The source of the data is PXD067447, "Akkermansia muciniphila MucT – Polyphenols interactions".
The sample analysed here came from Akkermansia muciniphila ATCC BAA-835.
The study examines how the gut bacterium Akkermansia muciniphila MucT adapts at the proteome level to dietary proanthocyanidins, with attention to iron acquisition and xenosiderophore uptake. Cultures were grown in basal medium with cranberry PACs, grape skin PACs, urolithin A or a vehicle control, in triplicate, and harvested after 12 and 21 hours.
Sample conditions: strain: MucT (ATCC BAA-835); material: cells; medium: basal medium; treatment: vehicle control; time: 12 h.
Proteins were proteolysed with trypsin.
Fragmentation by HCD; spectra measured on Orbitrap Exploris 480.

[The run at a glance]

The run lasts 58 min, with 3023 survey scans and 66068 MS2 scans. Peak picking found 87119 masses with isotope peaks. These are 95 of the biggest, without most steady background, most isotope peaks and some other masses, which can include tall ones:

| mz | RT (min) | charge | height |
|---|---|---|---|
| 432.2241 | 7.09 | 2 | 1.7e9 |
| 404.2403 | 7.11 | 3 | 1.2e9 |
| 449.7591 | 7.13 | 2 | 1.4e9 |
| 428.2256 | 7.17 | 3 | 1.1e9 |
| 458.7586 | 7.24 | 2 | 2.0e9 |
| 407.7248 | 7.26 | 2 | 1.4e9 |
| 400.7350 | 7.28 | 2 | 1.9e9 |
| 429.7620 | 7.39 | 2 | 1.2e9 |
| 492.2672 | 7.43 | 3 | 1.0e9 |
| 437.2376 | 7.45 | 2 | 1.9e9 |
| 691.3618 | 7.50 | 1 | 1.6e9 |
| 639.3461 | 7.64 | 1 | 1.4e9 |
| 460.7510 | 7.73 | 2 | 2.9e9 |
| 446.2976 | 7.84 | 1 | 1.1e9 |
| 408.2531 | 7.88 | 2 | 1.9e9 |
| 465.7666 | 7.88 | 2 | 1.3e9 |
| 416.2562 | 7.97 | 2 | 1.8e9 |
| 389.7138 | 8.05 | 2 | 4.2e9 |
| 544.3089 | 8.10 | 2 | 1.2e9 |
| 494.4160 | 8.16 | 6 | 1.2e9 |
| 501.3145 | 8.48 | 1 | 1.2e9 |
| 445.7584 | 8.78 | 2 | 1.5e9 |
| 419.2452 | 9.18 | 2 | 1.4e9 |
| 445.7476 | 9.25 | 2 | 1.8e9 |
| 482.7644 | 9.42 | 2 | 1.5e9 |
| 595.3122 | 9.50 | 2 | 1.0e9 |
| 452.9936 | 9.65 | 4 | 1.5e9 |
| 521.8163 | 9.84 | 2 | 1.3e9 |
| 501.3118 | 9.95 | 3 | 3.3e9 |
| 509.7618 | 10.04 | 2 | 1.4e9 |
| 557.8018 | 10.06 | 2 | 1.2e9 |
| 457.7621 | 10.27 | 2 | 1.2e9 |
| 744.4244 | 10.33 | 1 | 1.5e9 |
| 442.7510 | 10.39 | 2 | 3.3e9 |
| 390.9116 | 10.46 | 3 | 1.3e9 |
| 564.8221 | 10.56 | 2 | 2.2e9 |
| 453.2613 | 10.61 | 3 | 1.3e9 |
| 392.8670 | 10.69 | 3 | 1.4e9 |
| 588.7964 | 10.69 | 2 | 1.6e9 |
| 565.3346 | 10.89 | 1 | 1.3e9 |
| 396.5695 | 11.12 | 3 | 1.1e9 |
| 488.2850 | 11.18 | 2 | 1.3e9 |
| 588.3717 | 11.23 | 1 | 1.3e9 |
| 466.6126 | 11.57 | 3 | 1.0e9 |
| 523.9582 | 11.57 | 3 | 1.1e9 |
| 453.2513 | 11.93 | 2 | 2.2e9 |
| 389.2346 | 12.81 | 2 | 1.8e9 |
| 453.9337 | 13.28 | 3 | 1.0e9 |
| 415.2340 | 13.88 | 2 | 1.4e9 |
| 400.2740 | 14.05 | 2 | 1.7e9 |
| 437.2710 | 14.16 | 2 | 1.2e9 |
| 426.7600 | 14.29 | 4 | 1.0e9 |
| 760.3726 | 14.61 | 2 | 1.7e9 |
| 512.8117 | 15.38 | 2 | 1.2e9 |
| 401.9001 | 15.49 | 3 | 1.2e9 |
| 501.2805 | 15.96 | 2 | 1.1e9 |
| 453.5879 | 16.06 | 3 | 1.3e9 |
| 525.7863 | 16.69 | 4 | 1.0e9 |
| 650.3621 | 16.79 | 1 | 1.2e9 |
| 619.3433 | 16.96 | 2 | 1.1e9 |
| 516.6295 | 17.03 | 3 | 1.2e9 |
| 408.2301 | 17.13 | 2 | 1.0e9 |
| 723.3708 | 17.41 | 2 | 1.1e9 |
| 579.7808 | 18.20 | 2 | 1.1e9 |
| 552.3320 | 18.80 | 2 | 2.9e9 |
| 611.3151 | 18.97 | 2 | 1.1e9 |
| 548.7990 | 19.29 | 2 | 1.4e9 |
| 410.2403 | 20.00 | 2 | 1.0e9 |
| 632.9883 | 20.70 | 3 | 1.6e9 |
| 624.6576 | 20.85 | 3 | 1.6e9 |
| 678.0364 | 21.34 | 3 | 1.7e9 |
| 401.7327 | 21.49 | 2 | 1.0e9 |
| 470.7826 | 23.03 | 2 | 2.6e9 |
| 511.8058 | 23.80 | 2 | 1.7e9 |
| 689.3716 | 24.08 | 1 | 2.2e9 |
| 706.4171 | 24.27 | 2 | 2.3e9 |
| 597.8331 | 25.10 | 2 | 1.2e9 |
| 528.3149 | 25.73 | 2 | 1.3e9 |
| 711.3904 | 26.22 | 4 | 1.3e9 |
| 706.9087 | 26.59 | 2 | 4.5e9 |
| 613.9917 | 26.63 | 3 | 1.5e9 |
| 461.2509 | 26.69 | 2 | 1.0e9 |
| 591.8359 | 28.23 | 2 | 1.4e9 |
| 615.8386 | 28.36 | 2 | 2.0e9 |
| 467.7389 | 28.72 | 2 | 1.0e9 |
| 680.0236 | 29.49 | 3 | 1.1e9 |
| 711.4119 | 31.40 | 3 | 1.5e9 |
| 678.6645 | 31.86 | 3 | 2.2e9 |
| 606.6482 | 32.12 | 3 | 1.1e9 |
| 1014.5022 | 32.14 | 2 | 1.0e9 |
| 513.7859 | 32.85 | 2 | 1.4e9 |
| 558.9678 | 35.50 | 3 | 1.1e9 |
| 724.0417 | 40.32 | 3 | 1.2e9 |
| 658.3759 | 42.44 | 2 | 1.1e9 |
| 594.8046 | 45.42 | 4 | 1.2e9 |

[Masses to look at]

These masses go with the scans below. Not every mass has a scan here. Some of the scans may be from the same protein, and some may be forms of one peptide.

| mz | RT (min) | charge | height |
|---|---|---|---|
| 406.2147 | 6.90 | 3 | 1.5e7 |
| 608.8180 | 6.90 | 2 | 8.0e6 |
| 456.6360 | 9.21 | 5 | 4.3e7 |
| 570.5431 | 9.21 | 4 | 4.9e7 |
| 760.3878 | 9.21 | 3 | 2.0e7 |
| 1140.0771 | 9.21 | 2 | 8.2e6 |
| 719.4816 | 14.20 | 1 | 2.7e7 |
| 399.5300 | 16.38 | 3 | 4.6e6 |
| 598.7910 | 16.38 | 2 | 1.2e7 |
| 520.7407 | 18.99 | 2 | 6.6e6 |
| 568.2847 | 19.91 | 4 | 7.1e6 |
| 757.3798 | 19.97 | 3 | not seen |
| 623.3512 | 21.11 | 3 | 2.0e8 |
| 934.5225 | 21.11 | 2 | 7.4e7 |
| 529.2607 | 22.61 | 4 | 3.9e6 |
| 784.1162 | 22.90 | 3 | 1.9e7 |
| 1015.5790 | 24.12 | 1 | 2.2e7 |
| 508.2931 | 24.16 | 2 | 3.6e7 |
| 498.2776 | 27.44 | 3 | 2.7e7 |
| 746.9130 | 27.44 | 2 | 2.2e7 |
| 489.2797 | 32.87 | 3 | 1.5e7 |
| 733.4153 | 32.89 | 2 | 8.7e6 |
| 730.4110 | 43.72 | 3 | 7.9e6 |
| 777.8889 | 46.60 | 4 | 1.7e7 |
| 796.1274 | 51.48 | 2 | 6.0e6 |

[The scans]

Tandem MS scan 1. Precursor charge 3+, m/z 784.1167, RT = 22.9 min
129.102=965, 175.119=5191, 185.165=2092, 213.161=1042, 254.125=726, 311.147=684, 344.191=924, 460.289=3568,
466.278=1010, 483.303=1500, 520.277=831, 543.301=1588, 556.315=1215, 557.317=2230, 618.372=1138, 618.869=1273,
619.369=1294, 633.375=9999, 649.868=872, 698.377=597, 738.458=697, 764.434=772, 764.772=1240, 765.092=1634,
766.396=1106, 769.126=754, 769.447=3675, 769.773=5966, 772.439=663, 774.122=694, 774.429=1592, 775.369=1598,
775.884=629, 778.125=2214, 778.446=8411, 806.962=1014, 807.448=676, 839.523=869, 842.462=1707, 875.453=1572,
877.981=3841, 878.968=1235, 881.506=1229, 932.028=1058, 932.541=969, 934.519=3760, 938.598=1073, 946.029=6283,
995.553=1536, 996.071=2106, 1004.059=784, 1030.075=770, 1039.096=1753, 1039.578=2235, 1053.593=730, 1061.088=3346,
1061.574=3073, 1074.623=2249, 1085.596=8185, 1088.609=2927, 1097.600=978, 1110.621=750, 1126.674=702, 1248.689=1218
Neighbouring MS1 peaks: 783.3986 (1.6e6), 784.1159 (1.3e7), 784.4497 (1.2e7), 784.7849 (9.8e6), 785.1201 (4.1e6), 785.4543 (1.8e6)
Putative IDs: {"IVNRIAATVNGRPITANEVSVR": 0.99}
Source protein: PpiC-type peptidyl-prolyl cis-trans isomerase (Amuc_0289, B2UMS5)
Assignments: b12²⁺ 633.375; parent-NH3³⁺ 778.446; y10 1085.596; b18²⁺ 946.029; y1 175.119; y17²⁺ 877.981; y18²⁺ 934.519; y4 460.289; y20-NH3²⁺ 1061.088; b21²⁺ 1088.609; a2 185.165; b20²⁺ 1039.096; y16²⁺ 842.462; y10²⁺ 543.301; y8 875.453; b19²⁺ 995.553; b4 483.303; b17²⁺ 881.506; b2 213.161; b4-NH3 466.278; y3-NH3 344.191; y12²⁺ 649.868; b8 839.523; y19-NH3²⁺ 1004.059; b20-H2O²⁺ 1030.075; y21-NH3²⁺ 1110.621; b7 738.458; y13-NH3²⁺ 698.377

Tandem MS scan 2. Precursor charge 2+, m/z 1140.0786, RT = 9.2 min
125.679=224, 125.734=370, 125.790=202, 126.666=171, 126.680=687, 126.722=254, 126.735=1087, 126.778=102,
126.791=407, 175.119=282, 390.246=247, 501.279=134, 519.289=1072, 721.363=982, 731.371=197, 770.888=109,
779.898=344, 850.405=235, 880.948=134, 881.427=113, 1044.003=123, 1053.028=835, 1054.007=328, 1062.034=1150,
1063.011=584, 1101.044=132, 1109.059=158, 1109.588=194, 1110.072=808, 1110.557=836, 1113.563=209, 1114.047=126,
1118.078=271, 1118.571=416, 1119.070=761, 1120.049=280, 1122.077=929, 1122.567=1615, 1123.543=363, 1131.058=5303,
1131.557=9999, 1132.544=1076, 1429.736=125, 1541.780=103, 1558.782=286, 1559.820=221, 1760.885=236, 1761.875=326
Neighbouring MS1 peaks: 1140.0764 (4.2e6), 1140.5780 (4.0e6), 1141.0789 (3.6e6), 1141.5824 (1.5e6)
Putative IDs: {"AVQLHGDEGRETVRPDESKR": 0.90}
Source protein: PpiC-type peptidyl-prolyl cis-trans isomerase (Amuc_0289, B2UMS5)
Assignments: parent-NH3²⁺ 1131.557; parent-H2O²⁺ 1131.058; y4 519.289; b7 721.363; b19²⁺ 1053.028; y13²⁺ 779.898; b16 iso1 1761.875; y13 1558.782; y1 175.119; y3 390.246; b16 1760.885; b8 850.405; y6 731.371; y4-H2O 501.279; b16²⁺ 880.948; y12 1429.736; b19-H2O²⁺ 1044.003; y13-H2O²⁺ 770.888; y13-NH3 1541.780

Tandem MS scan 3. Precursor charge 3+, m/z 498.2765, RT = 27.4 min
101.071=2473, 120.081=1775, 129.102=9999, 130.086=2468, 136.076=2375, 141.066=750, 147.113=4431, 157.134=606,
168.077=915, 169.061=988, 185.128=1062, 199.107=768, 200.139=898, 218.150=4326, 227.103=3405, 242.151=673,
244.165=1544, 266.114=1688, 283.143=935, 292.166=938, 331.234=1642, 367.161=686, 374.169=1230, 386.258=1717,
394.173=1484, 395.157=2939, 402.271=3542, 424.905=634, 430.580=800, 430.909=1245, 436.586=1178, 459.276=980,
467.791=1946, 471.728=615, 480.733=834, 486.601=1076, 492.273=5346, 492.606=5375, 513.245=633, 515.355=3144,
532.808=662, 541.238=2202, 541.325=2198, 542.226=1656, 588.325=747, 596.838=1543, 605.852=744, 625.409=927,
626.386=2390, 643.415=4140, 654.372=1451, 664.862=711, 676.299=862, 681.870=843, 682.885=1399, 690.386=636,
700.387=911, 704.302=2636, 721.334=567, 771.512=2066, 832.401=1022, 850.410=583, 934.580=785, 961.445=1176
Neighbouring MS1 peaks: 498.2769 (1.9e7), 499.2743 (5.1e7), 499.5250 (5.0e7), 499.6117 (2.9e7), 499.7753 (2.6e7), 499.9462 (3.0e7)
Putative IDs: {"QGPEFYKQLALAK": 0.99}
Source protein: PpiC-type peptidyl-prolyl cis-trans isomerase (Amuc_0289, B2UMS5)
Assignments: y1-H2O 129.102; parent-NH3³⁺ 492.606; parent-H2O³⁺ 492.273; y1 147.113; y2 218.150; y6 643.415; y4 402.271; int. PE 227.103; y5 515.355; b4-NH3 395.157; b6-H2O 704.302; a1 101.071; y1-NH3 130.086; y6-NH3 626.386; imm. Y 136.076; b5-H2O 541.238; y9²⁺ 541.325; y7 771.512; y8²⁺ 467.791; imm. F 120.081; y7²⁺ 386.258; b3-NH3 266.114; b5-NH3 542.226; y3 331.234; y10-H2O²⁺ 596.838; b4-H2O 394.173; y11²⁺ 654.372; y12²⁺ 682.885; int. PEF 374.169; y11³⁺ 436.586; b8-NH3 961.445; int. LA 185.128; b7-H2O 832.401; b2-NH3 169.061; y8-NH3²⁺ 459.276; int. YK 292.166; b3 283.143; b2-H2O 168.077; y2-H2O 200.139; b8-H2O²⁺ 480.733; y8 934.580; int. PE-CO 199.107; y10²⁺ 605.852; b12-H2O²⁺ 664.862; int. QL 242.151; y9-NH3²⁺ 532.808; int. LA-CO 157.134; b7 850.410

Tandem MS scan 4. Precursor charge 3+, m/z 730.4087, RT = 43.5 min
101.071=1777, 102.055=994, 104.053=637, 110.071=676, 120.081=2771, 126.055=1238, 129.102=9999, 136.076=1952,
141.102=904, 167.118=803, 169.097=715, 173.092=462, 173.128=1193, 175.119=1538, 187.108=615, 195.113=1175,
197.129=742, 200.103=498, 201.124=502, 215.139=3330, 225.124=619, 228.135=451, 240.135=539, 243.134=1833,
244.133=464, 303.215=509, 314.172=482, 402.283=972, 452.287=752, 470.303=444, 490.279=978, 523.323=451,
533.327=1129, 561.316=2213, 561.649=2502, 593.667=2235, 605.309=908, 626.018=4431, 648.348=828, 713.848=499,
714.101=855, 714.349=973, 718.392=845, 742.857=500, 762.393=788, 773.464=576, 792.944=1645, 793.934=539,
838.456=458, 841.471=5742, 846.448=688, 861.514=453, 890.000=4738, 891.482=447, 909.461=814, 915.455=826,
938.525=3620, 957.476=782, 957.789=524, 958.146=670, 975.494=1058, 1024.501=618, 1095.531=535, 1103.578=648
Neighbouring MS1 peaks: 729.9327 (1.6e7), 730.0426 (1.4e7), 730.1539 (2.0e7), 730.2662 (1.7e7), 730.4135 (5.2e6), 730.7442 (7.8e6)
Putative IDs: {"ELAPPPPLSAIKEQIDIMAR": 0.99}
Source protein: PpiC-type peptidyl-prolyl cis-trans isomerase (Amuc_0289, B2UMS5)
Assignments: y15²⁺ 841.471; y16²⁺ 890.000; y17³⁺ 626.018; y17²⁺ 938.525; a2 215.139; b2 243.134; imm. Q 101.071; b15²⁺ 792.944; y1 175.119; y8 975.494; a1 102.055; y4 490.279; y5 605.309; y6 718.392; y8-H2O 957.476; y7 846.448; y9 1103.578; imm. M 104.053; b2-H2O 225.124; b3 314.172

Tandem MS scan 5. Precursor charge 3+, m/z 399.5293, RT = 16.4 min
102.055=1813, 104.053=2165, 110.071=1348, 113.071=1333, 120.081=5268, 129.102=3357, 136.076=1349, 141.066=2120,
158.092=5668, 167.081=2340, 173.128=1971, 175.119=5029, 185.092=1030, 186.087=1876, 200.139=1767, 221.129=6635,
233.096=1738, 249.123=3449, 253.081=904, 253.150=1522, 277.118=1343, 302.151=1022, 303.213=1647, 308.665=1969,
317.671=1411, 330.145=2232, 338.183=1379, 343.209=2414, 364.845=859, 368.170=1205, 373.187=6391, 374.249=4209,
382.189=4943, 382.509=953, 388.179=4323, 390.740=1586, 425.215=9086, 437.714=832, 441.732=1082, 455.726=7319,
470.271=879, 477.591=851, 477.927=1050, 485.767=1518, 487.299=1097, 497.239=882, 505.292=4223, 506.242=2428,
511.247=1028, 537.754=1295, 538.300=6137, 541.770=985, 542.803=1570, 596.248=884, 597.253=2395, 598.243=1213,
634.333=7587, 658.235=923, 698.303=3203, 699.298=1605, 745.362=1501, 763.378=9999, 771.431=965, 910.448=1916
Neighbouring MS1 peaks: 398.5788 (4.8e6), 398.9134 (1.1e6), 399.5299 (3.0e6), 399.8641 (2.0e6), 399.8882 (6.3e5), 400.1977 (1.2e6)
Putative IDs: {"NATFEEMAKR": 0.99}
Source protein: PpiC-type peptidyl-prolyl cis-trans isomerase (Amuc_0289, B2UMS5)
Assignments: y6 763.378; y5 634.333; y7²⁺ 455.726; int. TF-CO 221.129; y6-H2O²⁺ 373.187; a2 158.092; imm. F 120.081; y1 175.119; y6²⁺ 382.189; y4 505.292; y3 374.249; int. TF 249.123; imm. M 104.053; y5-H2O²⁺ 308.665; y7 910.448; b2 186.087; imm. E 102.055; int. AK 200.139; y2 303.213; y4²⁺ 253.150; y6-H2O 745.362; y5²⁺ 317.671; int. FE 277.118; y9²⁺ 541.770; y8-H2O²⁺ 497.239

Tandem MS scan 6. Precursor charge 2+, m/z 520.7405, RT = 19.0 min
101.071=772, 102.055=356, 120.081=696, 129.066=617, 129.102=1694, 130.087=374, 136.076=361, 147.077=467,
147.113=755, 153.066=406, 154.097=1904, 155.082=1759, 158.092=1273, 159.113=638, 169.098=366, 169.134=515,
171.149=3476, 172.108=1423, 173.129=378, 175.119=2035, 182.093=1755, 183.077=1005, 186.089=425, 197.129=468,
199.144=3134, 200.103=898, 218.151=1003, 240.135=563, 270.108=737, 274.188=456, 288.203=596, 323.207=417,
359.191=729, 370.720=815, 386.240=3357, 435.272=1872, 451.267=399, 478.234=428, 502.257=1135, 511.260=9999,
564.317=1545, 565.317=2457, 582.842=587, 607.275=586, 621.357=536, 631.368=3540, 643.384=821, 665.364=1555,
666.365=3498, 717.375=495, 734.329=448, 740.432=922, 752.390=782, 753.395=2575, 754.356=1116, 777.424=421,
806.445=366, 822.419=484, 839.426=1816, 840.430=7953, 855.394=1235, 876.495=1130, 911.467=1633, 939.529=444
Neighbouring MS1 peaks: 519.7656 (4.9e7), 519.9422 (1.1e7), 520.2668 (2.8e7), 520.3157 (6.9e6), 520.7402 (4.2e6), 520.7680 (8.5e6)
Relative to scan 5, this peptide measures about 156.10 Da lighter. Recurring here: scan 5's b2. Moved by the same mass: scan 5's y2 to 147.113 (y1 here), y3 to 218.151 (y2 here), y5 to 478.234 (y4 here), y6 to 607.275 (y5 here), y7 to 754.356 (y6 here).
Putative IDs: {"NATFEEMAK": 0.90}
Source protein: PpiC-type peptidyl-prolyl cis-trans isomerase (Amuc_0289, B2UMS5)
Assignments: y1-H2O 129.102; a2 158.092; y7 855.394; y6 754.356; y2 218.151; y1 147.113; b3-NH3 270.108; imm. F 120.081; y5 607.275; y4 478.234; b2 186.089; y1-NH3 130.087; imm. E 102.055
Likely also present: QASSTEFLR, charge 2, m/z 519.76; its peaks: y1 175.119; b2 200.103; y2 288.203; y3 435.272; y4 564.317; y5 665.364; y7 839.426

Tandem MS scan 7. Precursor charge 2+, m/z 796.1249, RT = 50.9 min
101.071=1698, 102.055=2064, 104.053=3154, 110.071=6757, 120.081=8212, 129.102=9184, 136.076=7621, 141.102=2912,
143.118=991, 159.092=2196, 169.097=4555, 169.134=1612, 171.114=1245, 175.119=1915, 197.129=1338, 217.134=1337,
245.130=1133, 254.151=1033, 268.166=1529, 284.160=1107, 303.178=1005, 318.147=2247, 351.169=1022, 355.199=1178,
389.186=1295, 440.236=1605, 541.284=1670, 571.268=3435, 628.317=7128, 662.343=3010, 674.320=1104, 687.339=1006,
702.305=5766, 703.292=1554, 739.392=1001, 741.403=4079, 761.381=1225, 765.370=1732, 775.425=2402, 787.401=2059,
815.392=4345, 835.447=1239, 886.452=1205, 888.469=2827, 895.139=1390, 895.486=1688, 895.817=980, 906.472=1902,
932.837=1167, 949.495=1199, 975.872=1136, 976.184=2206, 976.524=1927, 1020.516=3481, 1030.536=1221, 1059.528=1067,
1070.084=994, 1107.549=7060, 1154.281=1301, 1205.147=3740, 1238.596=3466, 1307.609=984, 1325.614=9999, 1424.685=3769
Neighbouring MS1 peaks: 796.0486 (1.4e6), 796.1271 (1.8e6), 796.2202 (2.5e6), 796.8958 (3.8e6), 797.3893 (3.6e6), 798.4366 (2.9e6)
Putative IDs: unassigned
Several fragments fit a peptide of similar m/z: APVSMSNMLGMWLR, charge 2, m/z 796.89; its peaks: b2 169.097; y1 175.119; b3 268.166; b4 355.199; y5 662.343; y6 775.425; y7 906.472; y8 1020.516; y9 1107.549; y11 1325.614; y12 1424.685

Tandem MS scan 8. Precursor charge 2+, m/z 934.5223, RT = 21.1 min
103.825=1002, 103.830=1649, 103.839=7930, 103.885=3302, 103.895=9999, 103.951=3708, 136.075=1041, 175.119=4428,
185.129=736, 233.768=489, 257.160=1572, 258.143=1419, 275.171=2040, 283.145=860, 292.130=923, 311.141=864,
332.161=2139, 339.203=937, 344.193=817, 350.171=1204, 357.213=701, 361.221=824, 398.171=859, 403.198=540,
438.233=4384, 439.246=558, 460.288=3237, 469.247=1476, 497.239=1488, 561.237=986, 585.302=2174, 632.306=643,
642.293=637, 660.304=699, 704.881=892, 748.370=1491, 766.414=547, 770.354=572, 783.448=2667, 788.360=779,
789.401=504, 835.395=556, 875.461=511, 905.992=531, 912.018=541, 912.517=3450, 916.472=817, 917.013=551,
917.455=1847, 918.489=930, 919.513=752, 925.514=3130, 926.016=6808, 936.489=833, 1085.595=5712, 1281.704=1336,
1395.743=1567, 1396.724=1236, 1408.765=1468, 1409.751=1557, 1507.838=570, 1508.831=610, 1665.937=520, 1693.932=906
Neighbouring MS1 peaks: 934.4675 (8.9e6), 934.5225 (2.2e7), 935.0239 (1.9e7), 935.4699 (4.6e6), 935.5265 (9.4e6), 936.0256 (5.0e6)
Against scan 1, this peptide measures about 482.30 Da lighter. Shared peaks include scan 1's y1, y4, y8 and y10. Shifted by that mass, divided by the ion's charge: that scan's b18²⁺ to 704.881 (b14²⁺ here).
Putative IDs: {"IAATVNGRPITANEVSVR": 0.90}
Source protein: PpiC-type peptidyl-prolyl cis-trans isomerase (Amuc_0289, B2UMS5)
Assignments: parent-NH3²⁺ 926.016; y10 1085.595; y1 175.119; y4 460.288; parent-H2O²⁺ 925.514; b8 783.448; y2-NH3 257.160; y13-NH3 1395.743; b14 1408.765; y12-NH3 1281.704; b4-H2O 339.203; b17 1693.932; b14²⁺ 704.881; y3 361.221; y3-NH3 344.193; b2 185.129; b4 357.213; b15 iso1 1508.831; b15 1507.838; b8-NH3 766.414; a17 1665.937; y8 875.461

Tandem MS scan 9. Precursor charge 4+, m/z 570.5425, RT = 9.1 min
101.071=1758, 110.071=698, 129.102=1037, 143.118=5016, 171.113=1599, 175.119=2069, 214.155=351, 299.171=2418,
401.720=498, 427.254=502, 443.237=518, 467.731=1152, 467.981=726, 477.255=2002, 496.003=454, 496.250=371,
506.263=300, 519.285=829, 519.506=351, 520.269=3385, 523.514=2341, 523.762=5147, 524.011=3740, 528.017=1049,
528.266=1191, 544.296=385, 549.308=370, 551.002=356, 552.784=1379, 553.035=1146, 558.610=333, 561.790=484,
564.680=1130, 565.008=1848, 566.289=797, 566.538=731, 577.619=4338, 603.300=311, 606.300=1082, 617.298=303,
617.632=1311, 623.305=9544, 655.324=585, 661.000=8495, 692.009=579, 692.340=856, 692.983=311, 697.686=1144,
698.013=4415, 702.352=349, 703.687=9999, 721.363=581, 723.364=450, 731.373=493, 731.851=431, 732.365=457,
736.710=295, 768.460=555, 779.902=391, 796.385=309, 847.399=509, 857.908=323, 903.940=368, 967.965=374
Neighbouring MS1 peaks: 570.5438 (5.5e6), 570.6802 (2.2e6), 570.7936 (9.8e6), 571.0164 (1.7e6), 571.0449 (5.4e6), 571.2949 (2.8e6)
Same neutral mass as scan 2, in a different charge state and at about the same time. The peaks in common include that scan's b7, y1, y4, y6 and y13²⁺.
Putative IDs: {"AVQLHGDEGRETVRPDESKR": 0.99}
Source protein: PpiC-type peptidyl-prolyl cis-trans isomerase (Amuc_0289, B2UMS5)
Assignments: y18³⁺ 703.687; y16³⁺ 623.305; y17³⁺ 661.000; a2 143.118; y15³⁺ 577.619; y13³⁺ 520.269; b3 299.171; y1 175.119; y12³⁺ 477.255; imm. Q 101.071; b2 171.113; y19⁴⁺ 552.784; y18⁴⁺ iso1 528.266; y19⁴⁺ iso1 553.035; y18⁴⁺ 528.017; y4 519.285; parent-NH3⁴⁺ 566.289; parent-NH3⁴⁺ iso1 566.538; imm. H 110.071; b7 721.363; y6 731.373; y17⁴⁺ 496.003; y13²⁺ 779.902; y9²⁺ 544.296; y17⁴⁺ iso1 496.250; b19³⁺ 702.352; y14³⁺ 558.610; y19³⁺ 736.710

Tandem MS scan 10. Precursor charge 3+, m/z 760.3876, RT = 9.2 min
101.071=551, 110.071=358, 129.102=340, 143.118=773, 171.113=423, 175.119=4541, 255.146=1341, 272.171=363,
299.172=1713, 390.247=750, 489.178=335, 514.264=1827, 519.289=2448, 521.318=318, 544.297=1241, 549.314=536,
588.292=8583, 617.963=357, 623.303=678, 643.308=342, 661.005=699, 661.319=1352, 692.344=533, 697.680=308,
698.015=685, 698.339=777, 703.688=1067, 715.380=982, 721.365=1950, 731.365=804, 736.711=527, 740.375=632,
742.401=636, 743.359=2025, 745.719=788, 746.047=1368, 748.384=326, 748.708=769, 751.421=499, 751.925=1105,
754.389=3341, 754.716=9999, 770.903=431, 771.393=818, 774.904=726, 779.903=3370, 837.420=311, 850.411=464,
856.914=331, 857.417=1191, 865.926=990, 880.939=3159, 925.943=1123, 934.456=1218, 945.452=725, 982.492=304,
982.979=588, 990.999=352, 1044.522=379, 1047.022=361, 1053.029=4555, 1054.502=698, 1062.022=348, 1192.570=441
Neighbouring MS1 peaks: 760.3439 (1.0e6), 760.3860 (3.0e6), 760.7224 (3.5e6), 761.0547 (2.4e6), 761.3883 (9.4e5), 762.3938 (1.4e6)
Same neutral mass as scan 9, in a different charge state and at about the same time. Recurring here: that scan's y1, y4, y6, y9²⁺, y13²⁺, y17³⁺, y18³⁺ and y19³⁺.
Putative IDs: {"AVQLHGDEGRETVRPDESKR": 0.99}
Source protein: PpiC-type peptidyl-prolyl cis-trans isomerase (Amuc_0289, B2UMS5)
Assignments: parent-NH3³⁺ 754.716; b19²⁺ 1053.029; y1 175.119; y13²⁺ 779.903; parent-H2O³⁺ 754.389; b16²⁺ 880.939; y4 519.289; b7 721.365; b3 299.172; y9²⁺ 544.297; y16²⁺ 934.456; y15-NH3²⁺ 857.417; y16-NH3²⁺ 925.943; y18³⁺ 703.688; y15²⁺ 865.926; y12²⁺ 715.380; y13-NH3²⁺ 771.393; y6 731.365; a2 143.118; y3 390.247; b14²⁺ 774.904; b17²⁺ 945.452; y17³⁺ 661.005; imm. Q 101.071; b5 549.314; y19³⁺ 736.711; b8 850.411; b11 1192.570; y13-H2O²⁺ 770.903; b2 171.113; imm. H 110.071; y17²⁺ 990.999; y15-H2O²⁺ 856.914; a5 521.318; y14²⁺ 837.420; y17-NH3²⁺ 982.492

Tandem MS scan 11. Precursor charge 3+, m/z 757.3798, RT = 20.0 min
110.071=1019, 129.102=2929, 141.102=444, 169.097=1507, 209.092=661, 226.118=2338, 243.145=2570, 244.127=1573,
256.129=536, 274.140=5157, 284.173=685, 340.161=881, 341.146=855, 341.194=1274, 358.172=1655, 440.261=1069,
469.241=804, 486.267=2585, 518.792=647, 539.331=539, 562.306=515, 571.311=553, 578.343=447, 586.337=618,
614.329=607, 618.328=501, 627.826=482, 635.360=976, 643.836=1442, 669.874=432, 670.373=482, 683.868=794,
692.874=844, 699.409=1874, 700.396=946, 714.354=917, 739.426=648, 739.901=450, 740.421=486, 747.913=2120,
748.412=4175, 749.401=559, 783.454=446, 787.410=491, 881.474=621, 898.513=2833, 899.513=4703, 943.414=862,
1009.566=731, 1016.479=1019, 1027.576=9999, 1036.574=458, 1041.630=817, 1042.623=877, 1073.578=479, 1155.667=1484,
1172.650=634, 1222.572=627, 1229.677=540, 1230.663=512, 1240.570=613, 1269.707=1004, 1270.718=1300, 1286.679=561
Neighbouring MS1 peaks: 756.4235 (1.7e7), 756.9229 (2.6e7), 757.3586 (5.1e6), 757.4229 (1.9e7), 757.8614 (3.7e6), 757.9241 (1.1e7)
Putative IDs: {"RYSKDLYAEKGGDWPVTER": 0.60, "KNDLQAFANMANEHINQRR": 0.10}
More than one peptide fits the precursor and some of the fragments.
Source protein: PpiC-type peptidyl-prolyl cis-trans isomerase (Amuc_0289, B2UMS5), if the peptide is right
Assignments, assuming the first: y4-H2O 486.267; y4-NH3²⁺ 244.127; y9 1016.479; y6 787.410; b10²⁺ 627.826
Likely also present: DKNKPFMLVVGHK, charge 2, m/z 756.92; its peaks: y2 284.173; y3 341.194; b3 358.172; y4 440.261; y5 539.331; y7 783.454; y9 1027.576; b9 1073.578; y10 1155.667; b10 1172.650; b11 1229.677; y11 1269.707

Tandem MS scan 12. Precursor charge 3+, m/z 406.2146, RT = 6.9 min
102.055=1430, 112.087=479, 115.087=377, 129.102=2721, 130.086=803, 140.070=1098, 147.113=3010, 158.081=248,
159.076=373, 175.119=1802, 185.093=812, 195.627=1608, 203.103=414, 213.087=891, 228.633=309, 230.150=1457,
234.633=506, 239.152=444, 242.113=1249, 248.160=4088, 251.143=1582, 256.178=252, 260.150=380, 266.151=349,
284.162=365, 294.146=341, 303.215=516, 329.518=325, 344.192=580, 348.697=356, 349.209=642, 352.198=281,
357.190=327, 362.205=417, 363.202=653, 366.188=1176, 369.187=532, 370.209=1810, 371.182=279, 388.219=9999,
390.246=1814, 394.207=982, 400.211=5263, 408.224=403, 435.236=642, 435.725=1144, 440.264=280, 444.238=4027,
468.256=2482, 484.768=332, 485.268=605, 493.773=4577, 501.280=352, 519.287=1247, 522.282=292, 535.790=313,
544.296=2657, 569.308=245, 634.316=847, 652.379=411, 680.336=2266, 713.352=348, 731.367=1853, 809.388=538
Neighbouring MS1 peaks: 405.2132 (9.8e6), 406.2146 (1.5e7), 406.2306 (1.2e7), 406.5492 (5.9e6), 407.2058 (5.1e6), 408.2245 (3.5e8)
Compared with scan 9, this peptide measures about 1062.52 Da lighter. The peaks in common include scan 9's y1, y4, y6 and y9²⁺.
Putative IDs: {"ETVRPDESKR": 0.99}
Source protein: PpiC-type peptidyl-prolyl cis-trans isomerase (Amuc_0289, B2UMS5)
Assignments: parent-H2O³⁺ 400.211; y8²⁺ 493.773; y7²⁺ 444.238; y9²⁺ 544.296; b4-H2O 468.256; b6-H2O 680.336; y6 731.367; y3 390.246; y1 175.119; y3²⁺ 195.627; y4-H2O²⁺ 251.143; a1 102.055; y4 519.287; y6²⁺ 366.188; y7-NH3²⁺ 435.725; b2-H2O 213.087; y5 634.316; y9³⁺ 363.202; y7-H2O²⁺ 435.236; int. RPD 369.187; y2 303.215; b4-H2O²⁺ 234.633; imm. R-NH3 112.087; a2 203.103; y4²⁺ 260.150; y4-H2O 501.280; y6-H2O 713.352; y8-H2O²⁺ 484.768; y8³⁺ 329.518; int. VR 256.178

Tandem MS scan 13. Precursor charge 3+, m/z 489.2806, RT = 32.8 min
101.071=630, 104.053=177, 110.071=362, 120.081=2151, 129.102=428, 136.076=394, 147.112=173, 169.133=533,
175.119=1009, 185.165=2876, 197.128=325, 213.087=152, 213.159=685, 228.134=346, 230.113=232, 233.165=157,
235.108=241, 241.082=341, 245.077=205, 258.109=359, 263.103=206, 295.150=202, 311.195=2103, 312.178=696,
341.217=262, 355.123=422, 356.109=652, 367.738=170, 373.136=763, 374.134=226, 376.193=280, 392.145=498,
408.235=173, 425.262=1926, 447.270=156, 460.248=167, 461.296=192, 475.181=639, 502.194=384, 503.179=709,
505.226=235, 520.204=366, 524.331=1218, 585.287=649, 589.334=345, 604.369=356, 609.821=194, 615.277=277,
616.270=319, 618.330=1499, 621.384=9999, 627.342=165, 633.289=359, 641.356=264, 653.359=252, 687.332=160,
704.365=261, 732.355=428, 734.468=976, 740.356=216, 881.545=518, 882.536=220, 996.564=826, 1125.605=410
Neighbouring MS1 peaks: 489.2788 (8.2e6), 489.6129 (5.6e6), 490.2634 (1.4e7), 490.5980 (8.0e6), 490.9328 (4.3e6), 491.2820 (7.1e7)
Putative IDs: {"LVQEDFLPVLHR": 0.90}
Source protein: tRNA (guanine-N(7)-)-methyltransferase (trmB, B2UMR3)
Assignments: y5 621.384; a2 185.165; imm. F 120.081; y5²⁺ 311.195; y3 425.262; y10-H2O²⁺ 618.330; y4 524.331; y1 175.119; y6 734.468; y8 996.564; int. QED 373.136; y2 312.178; b2 213.159; b5 585.287; imm. Q 101.071; int. PV-CO 169.133; y7 881.545; int. EDF 392.145; b6 732.355; int. QED-H2O 355.123; y9 1125.605; int. QEDF 520.204; imm. H 110.071; int. QE 258.109; int. VQ 228.134; int. PV 197.128; b3 341.217; a6 704.365; int. DF-CO 235.108; int. EDFL 505.226; int. QE-CO 230.113; int. EDF-H2O 374.134; int. DF 263.103; int. ED 245.077; y2-NH3 295.150; y3-NH3 408.235; y6²⁺ 367.738; y10²⁺ 627.342; int. PVLH 447.270

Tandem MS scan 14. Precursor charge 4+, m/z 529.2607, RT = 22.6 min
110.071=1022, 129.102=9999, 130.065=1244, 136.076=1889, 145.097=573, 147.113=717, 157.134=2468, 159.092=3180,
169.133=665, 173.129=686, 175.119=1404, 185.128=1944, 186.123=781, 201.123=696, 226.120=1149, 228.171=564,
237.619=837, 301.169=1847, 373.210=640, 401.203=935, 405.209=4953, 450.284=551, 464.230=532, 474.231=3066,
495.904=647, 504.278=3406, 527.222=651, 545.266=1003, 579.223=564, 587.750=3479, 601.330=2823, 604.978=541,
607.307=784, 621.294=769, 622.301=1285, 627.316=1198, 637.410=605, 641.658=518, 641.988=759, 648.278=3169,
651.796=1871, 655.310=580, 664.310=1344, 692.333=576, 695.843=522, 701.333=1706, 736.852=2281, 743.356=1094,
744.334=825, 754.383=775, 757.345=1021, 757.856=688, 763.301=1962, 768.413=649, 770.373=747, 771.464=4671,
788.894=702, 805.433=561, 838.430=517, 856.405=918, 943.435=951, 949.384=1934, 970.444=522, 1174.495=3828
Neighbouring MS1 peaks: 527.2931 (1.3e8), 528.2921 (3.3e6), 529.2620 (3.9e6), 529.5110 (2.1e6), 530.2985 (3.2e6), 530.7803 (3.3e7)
Putative IDs: {"YSKDLYAEKGGDWPVTER": 0.90}
Source protein: PpiC-type peptidyl-prolyl cis-trans isomerase (Amuc_0289, B2UMS5)
Assignments: y3 405.209; y4 504.278; imm. W 159.092; y5 601.330; imm. Y 136.076; y5²⁺ 301.169; y1 175.119; b12²⁺ 664.310; b13²⁺ 757.345; b5 607.307; b6 770.373; b12-H2O²⁺ 655.310; b8 970.444
Likely also present: LAVKPQWDCAPSRD, charge 3, m/z 529.27; its peaks: b2 185.128; y4 474.231; y5 545.266; y6 648.278; y7 763.301; y8 949.384; y10 1174.495

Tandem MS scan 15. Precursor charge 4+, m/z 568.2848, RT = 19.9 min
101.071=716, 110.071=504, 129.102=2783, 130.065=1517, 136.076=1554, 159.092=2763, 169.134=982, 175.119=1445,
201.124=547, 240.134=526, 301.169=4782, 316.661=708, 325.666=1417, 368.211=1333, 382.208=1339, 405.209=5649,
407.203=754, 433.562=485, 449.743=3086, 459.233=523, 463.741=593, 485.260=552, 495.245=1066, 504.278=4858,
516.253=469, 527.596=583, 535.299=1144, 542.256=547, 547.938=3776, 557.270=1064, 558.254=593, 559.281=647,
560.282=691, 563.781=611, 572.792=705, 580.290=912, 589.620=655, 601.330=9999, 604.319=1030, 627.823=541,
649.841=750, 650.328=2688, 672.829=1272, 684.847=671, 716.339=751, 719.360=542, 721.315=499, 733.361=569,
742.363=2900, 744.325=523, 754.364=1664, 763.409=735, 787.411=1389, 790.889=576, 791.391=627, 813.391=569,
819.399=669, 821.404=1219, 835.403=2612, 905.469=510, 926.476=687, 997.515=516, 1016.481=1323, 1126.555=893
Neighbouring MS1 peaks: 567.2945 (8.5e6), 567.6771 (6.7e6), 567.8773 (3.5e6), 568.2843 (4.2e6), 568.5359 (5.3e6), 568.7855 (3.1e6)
Relative to scan 14, this peptide measures about 156.10 Da heavier. The peaks in common include that scan's y1, y3, y4, y5 and y5²⁺. Moved by the same mass, divided by the ion's charge: that scan's b5 to 763.409 (b6 here), b6 to 926.476 (b7 here), b8 to 1126.555 (b9 here), b12²⁺ to 742.363 (b13²⁺ here), b13²⁺ to 835.403 (b14²⁺ here).
Putative IDs: {"RYSKDLYAEKGGDWPVTER": 0.99}
Source protein: PpiC-type peptidyl-prolyl cis-trans isomerase (Amuc_0289, B2UMS5)
Assignments: y5 601.330; y3 405.209; y4 504.278; y5²⁺ 301.169; b13²⁺ 742.363; imm. W 159.092; b5 650.328; b14²⁺ 835.403; y13²⁺ 754.364; imm. Y 136.076; y1 175.119; b5²⁺ 325.666; y6 787.411; b6²⁺ 382.208; y9 1016.481; y12²⁺ 672.829; b4 535.299; b13³⁺ 495.245; b14³⁺ 557.270; b9 1126.555; b3 407.203; b6 763.409; b5-H2O²⁺ 316.661; y10²⁺ 572.792; b7 926.476; b12²⁺ 684.847; b15³⁺ 589.620; b9²⁺ 563.781; b7²⁺ 463.741; b13-H2O²⁺ 733.361; int. VT 201.124; b10²⁺ 627.823; b8 997.515

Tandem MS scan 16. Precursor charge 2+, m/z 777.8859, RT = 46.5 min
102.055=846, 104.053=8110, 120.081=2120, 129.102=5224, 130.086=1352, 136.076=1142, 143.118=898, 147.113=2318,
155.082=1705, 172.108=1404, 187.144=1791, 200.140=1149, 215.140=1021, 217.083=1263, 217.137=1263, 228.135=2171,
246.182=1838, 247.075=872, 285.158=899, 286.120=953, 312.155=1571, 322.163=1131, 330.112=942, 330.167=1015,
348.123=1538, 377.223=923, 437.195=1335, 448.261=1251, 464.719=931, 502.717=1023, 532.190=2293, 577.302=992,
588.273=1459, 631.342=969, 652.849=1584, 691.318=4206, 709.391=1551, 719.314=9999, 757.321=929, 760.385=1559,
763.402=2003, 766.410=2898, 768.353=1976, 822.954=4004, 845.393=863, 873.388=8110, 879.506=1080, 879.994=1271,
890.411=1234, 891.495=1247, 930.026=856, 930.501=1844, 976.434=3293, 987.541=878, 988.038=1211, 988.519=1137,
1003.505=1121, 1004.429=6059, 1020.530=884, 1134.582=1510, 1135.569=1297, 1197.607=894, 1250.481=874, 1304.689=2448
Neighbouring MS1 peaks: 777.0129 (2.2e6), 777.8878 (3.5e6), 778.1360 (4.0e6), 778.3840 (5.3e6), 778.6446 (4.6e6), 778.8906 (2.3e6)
Putative IDs: {"MINPAFIPDDFFK": 0.60}
Source protein: tRNA (guanine-N(7)-)-methyltransferase (trmB, B2UMR3), if the peptide is right
Assignments: imm. M 104.053; y1-H2O 129.102; y1 147.113; imm. F 120.081; y6 768.353; y1-NH3 130.086; a2 217.137
Likely also present: SGARESMPGMMDTILNLGLNEKSVEAMVK, charge 4, m/z 777.89; its peaks: y2 246.182; y3 377.223; y4 448.261; y5 577.302; b6 588.273; b7 719.314; y7 763.402; b9 873.388; y8 891.495; b10 1004.429; y10 1134.582; y12 1304.689

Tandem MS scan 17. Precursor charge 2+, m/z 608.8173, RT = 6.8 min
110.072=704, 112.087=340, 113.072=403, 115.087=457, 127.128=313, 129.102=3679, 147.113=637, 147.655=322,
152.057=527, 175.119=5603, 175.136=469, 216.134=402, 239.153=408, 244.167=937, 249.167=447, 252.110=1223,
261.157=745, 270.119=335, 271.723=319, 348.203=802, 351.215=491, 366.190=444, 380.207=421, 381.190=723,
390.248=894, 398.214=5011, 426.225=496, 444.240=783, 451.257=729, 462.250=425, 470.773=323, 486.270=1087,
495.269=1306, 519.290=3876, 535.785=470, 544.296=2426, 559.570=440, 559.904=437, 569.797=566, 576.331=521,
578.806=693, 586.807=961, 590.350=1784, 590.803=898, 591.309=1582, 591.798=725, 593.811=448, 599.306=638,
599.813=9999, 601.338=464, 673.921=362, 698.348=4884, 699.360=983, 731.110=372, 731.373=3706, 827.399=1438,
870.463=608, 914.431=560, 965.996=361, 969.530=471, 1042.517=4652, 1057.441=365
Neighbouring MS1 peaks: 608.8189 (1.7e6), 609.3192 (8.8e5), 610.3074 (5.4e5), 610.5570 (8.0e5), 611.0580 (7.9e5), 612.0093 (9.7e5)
The same neutral mass as scan 12, in a different charge state and at about the same time. The peaks in common include that scan's y1, y3, y4, y6, y6²⁺, y7²⁺ and y9²⁺.
Putative IDs: {"ETVRPDESKR": 0.99}
Source protein: PpiC-type peptidyl-prolyl cis-trans isomerase (Amuc_0289, B2UMS5)
Assignments: parent-H2O²⁺ 599.813; y1 175.119; b6 698.348; b9 1042.517; y4 519.290; y6 731.373; y9²⁺ 544.296; b7 827.399; b4 486.270; y3 390.248; y7²⁺ 444.240; b8 914.431; y8-NH3 969.530; y9-NH3²⁺ 535.785; y6²⁺ 366.190; int. SK 216.134; imm. R-NH3 112.087

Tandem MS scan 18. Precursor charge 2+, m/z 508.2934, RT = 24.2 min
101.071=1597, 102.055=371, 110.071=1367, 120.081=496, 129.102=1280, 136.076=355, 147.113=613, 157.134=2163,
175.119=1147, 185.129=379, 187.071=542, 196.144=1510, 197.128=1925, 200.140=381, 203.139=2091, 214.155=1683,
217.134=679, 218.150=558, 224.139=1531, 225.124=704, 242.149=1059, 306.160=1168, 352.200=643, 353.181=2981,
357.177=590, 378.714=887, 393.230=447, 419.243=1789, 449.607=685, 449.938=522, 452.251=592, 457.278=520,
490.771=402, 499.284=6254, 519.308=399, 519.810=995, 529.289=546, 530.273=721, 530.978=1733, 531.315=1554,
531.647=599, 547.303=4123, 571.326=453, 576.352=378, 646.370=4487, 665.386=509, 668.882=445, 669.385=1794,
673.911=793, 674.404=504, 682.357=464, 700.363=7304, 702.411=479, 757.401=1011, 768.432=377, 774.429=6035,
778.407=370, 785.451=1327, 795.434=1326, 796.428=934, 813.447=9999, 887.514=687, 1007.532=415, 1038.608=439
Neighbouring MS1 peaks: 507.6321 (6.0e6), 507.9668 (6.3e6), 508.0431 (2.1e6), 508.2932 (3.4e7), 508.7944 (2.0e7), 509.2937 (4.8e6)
Putative IDs: {"QLQVQIMR": 0.90}
Source protein: PpiC-type peptidyl-prolyl cis-trans isomerase (Amuc_0289, B2UMS5)
Assignments: parent-H2O²⁺ 499.284; y6 774.429; y5 646.370; y4 547.303; b3-NH3 353.181; y3 419.243; a2 214.155; a1 101.071; b2-H2O 224.139; y2 306.160; y1 175.119; b2 242.149; y6-NH3 757.401; y4-NH3 530.273; b2-NH3 225.124; y7 887.514; b3-H2O 352.200; b4-NH3 452.251; y4-H2O 529.289

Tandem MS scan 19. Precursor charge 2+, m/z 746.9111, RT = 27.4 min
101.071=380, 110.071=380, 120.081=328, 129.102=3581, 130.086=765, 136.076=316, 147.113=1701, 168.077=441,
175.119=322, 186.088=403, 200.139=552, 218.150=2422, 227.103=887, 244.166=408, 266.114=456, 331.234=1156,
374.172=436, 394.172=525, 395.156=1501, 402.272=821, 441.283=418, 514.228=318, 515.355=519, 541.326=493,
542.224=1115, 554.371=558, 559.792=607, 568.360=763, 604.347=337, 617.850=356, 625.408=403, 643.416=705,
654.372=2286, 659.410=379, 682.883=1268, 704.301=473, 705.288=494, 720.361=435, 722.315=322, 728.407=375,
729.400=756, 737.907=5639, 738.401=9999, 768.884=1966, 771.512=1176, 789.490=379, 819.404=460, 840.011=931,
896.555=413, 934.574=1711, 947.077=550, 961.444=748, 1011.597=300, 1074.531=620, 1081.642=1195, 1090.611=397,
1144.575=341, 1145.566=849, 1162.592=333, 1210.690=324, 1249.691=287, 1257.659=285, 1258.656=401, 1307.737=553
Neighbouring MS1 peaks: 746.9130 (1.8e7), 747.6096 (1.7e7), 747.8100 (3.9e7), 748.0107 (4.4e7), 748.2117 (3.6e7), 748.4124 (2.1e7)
The same neutral mass as scan 3, at another charge and at about the same time. Shared peaks include that scan's y4, y5, y6, y7, y8, y9²⁺, y11²⁺ and y12²⁺.
Putative IDs: {"QGPEFYKQLALAK": 0.99}
Source protein: PpiC-type peptidyl-prolyl cis-trans isomerase (Amuc_0289, B2UMS5)
Assignments: parent-NH3²⁺ 738.401; parent-H2O²⁺ 737.907; y1-H2O 129.102; y2 218.150; y11²⁺ 654.372; y8 934.574; y1 147.113; b4-NH3 395.156; y12²⁺ 682.883; y9 1081.642; y7 771.512; y3 331.234; b5-NH3 542.224; int. PE 227.103; b10-NH3 1145.566; y4 402.272; y1-NH3 130.086; b8-NH3 961.444; y6 643.416; b9-NH3 1074.531; y11 1307.737; y2-H2O 200.139; b4-H2O 394.172; y5 515.355; b6-NH3 705.288; y9²⁺ 541.326; b6-H2O 704.301; b3-NH3 266.114; b2-H2O 168.077; int. PEF 374.172; int. KQLA 441.283; b2 186.088; b11-NH3 1258.656; a1 101.071; b10-H2O 1144.575; b10 1162.592; imm. F 120.081; y10 1210.690; b6 722.315; imm. Y 136.076; b11-H2O 1257.659

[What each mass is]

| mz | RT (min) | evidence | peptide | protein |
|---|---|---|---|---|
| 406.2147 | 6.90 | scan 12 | ETVRPDESKR | PpiC-type peptidyl-prolyl cis-trans isomerase (B2UMS5) |
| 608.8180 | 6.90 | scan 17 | ETVRPDESKR | PpiC-type peptidyl-prolyl cis-trans isomerase (B2UMS5) |
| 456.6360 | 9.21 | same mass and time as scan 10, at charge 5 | AVQLHGDEGRETVRPDESKR | PpiC-type peptidyl-prolyl cis-trans isomerase (B2UMS5) |
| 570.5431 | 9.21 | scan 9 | AVQLHGDEGRETVRPDESKR | PpiC-type peptidyl-prolyl cis-trans isomerase (B2UMS5) |
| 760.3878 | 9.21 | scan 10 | AVQLHGDEGRETVRPDESKR | PpiC-type peptidyl-prolyl cis-trans isomerase (B2UMS5) |
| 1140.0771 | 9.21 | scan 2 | AVQLHGDEGRETVRPDESKR | PpiC-type peptidyl-prolyl cis-trans isomerase (B2UMS5) |
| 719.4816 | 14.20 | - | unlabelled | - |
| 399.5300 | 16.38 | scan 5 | NATFEEMAKR | PpiC-type peptidyl-prolyl cis-trans isomerase (B2UMS5) |
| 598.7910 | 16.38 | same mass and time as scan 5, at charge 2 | NATFEEMAKR | PpiC-type peptidyl-prolyl cis-trans isomerase (B2UMS5) |
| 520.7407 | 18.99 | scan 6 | NATFEEMAK | PpiC-type peptidyl-prolyl cis-trans isomerase (B2UMS5) |
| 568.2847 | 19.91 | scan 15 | RYSKDLYAEKGGDWPVTER | PpiC-type peptidyl-prolyl cis-trans isomerase (B2UMS5) |
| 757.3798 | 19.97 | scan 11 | RYSKDLYAEKGGDWPVTER (uncertain) | PpiC-type peptidyl-prolyl cis-trans isomerase (B2UMS5), if the peptide is right |
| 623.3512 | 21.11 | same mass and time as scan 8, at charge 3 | IAATVNGRPITANEVSVR | PpiC-type peptidyl-prolyl cis-trans isomerase (B2UMS5) |
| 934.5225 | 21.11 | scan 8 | IAATVNGRPITANEVSVR | PpiC-type peptidyl-prolyl cis-trans isomerase (B2UMS5) |
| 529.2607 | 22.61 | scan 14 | YSKDLYAEKGGDWPVTER | PpiC-type peptidyl-prolyl cis-trans isomerase (B2UMS5) |
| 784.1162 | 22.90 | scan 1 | IVNRIAATVNGRPITANEVSVR | PpiC-type peptidyl-prolyl cis-trans isomerase (B2UMS5) |
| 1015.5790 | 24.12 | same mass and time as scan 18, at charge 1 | QLQVQIMR | PpiC-type peptidyl-prolyl cis-trans isomerase (B2UMS5) |
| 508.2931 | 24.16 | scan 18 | QLQVQIMR | PpiC-type peptidyl-prolyl cis-trans isomerase (B2UMS5) |
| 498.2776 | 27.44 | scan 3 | QGPEFYKQLALAK | PpiC-type peptidyl-prolyl cis-trans isomerase (B2UMS5) |
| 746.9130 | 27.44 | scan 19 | QGPEFYKQLALAK | PpiC-type peptidyl-prolyl cis-trans isomerase (B2UMS5) |
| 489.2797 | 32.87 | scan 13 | LVQEDFLPVLHR | trmB |
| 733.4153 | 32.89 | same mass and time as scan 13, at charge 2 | LVQEDFLPVLHR | trmB |
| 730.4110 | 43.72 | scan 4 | ELAPPPPLSAIKEQIDIMAR | PpiC-type peptidyl-prolyl cis-trans isomerase (B2UMS5) |
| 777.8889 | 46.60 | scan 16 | MINPAFIPDDFFK (uncertain) | trmB, if the peptide is right |
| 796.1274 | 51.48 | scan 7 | unlabelled | - |

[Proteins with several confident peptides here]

- Scans 1, 2, 3, 4, 5, 6, 8, 9, 10, 12, 14, 15, 17, 18 and 19: 11 peptides of PpiC-type peptidyl-prolyl cis-trans isomerase (Amuc_0289, B2UMS5). These scans cover residues 46-65, 81-102, 117-129, 198-205, 275-302 and 340-359 of its 384 residues. Scan 11 may belong here too.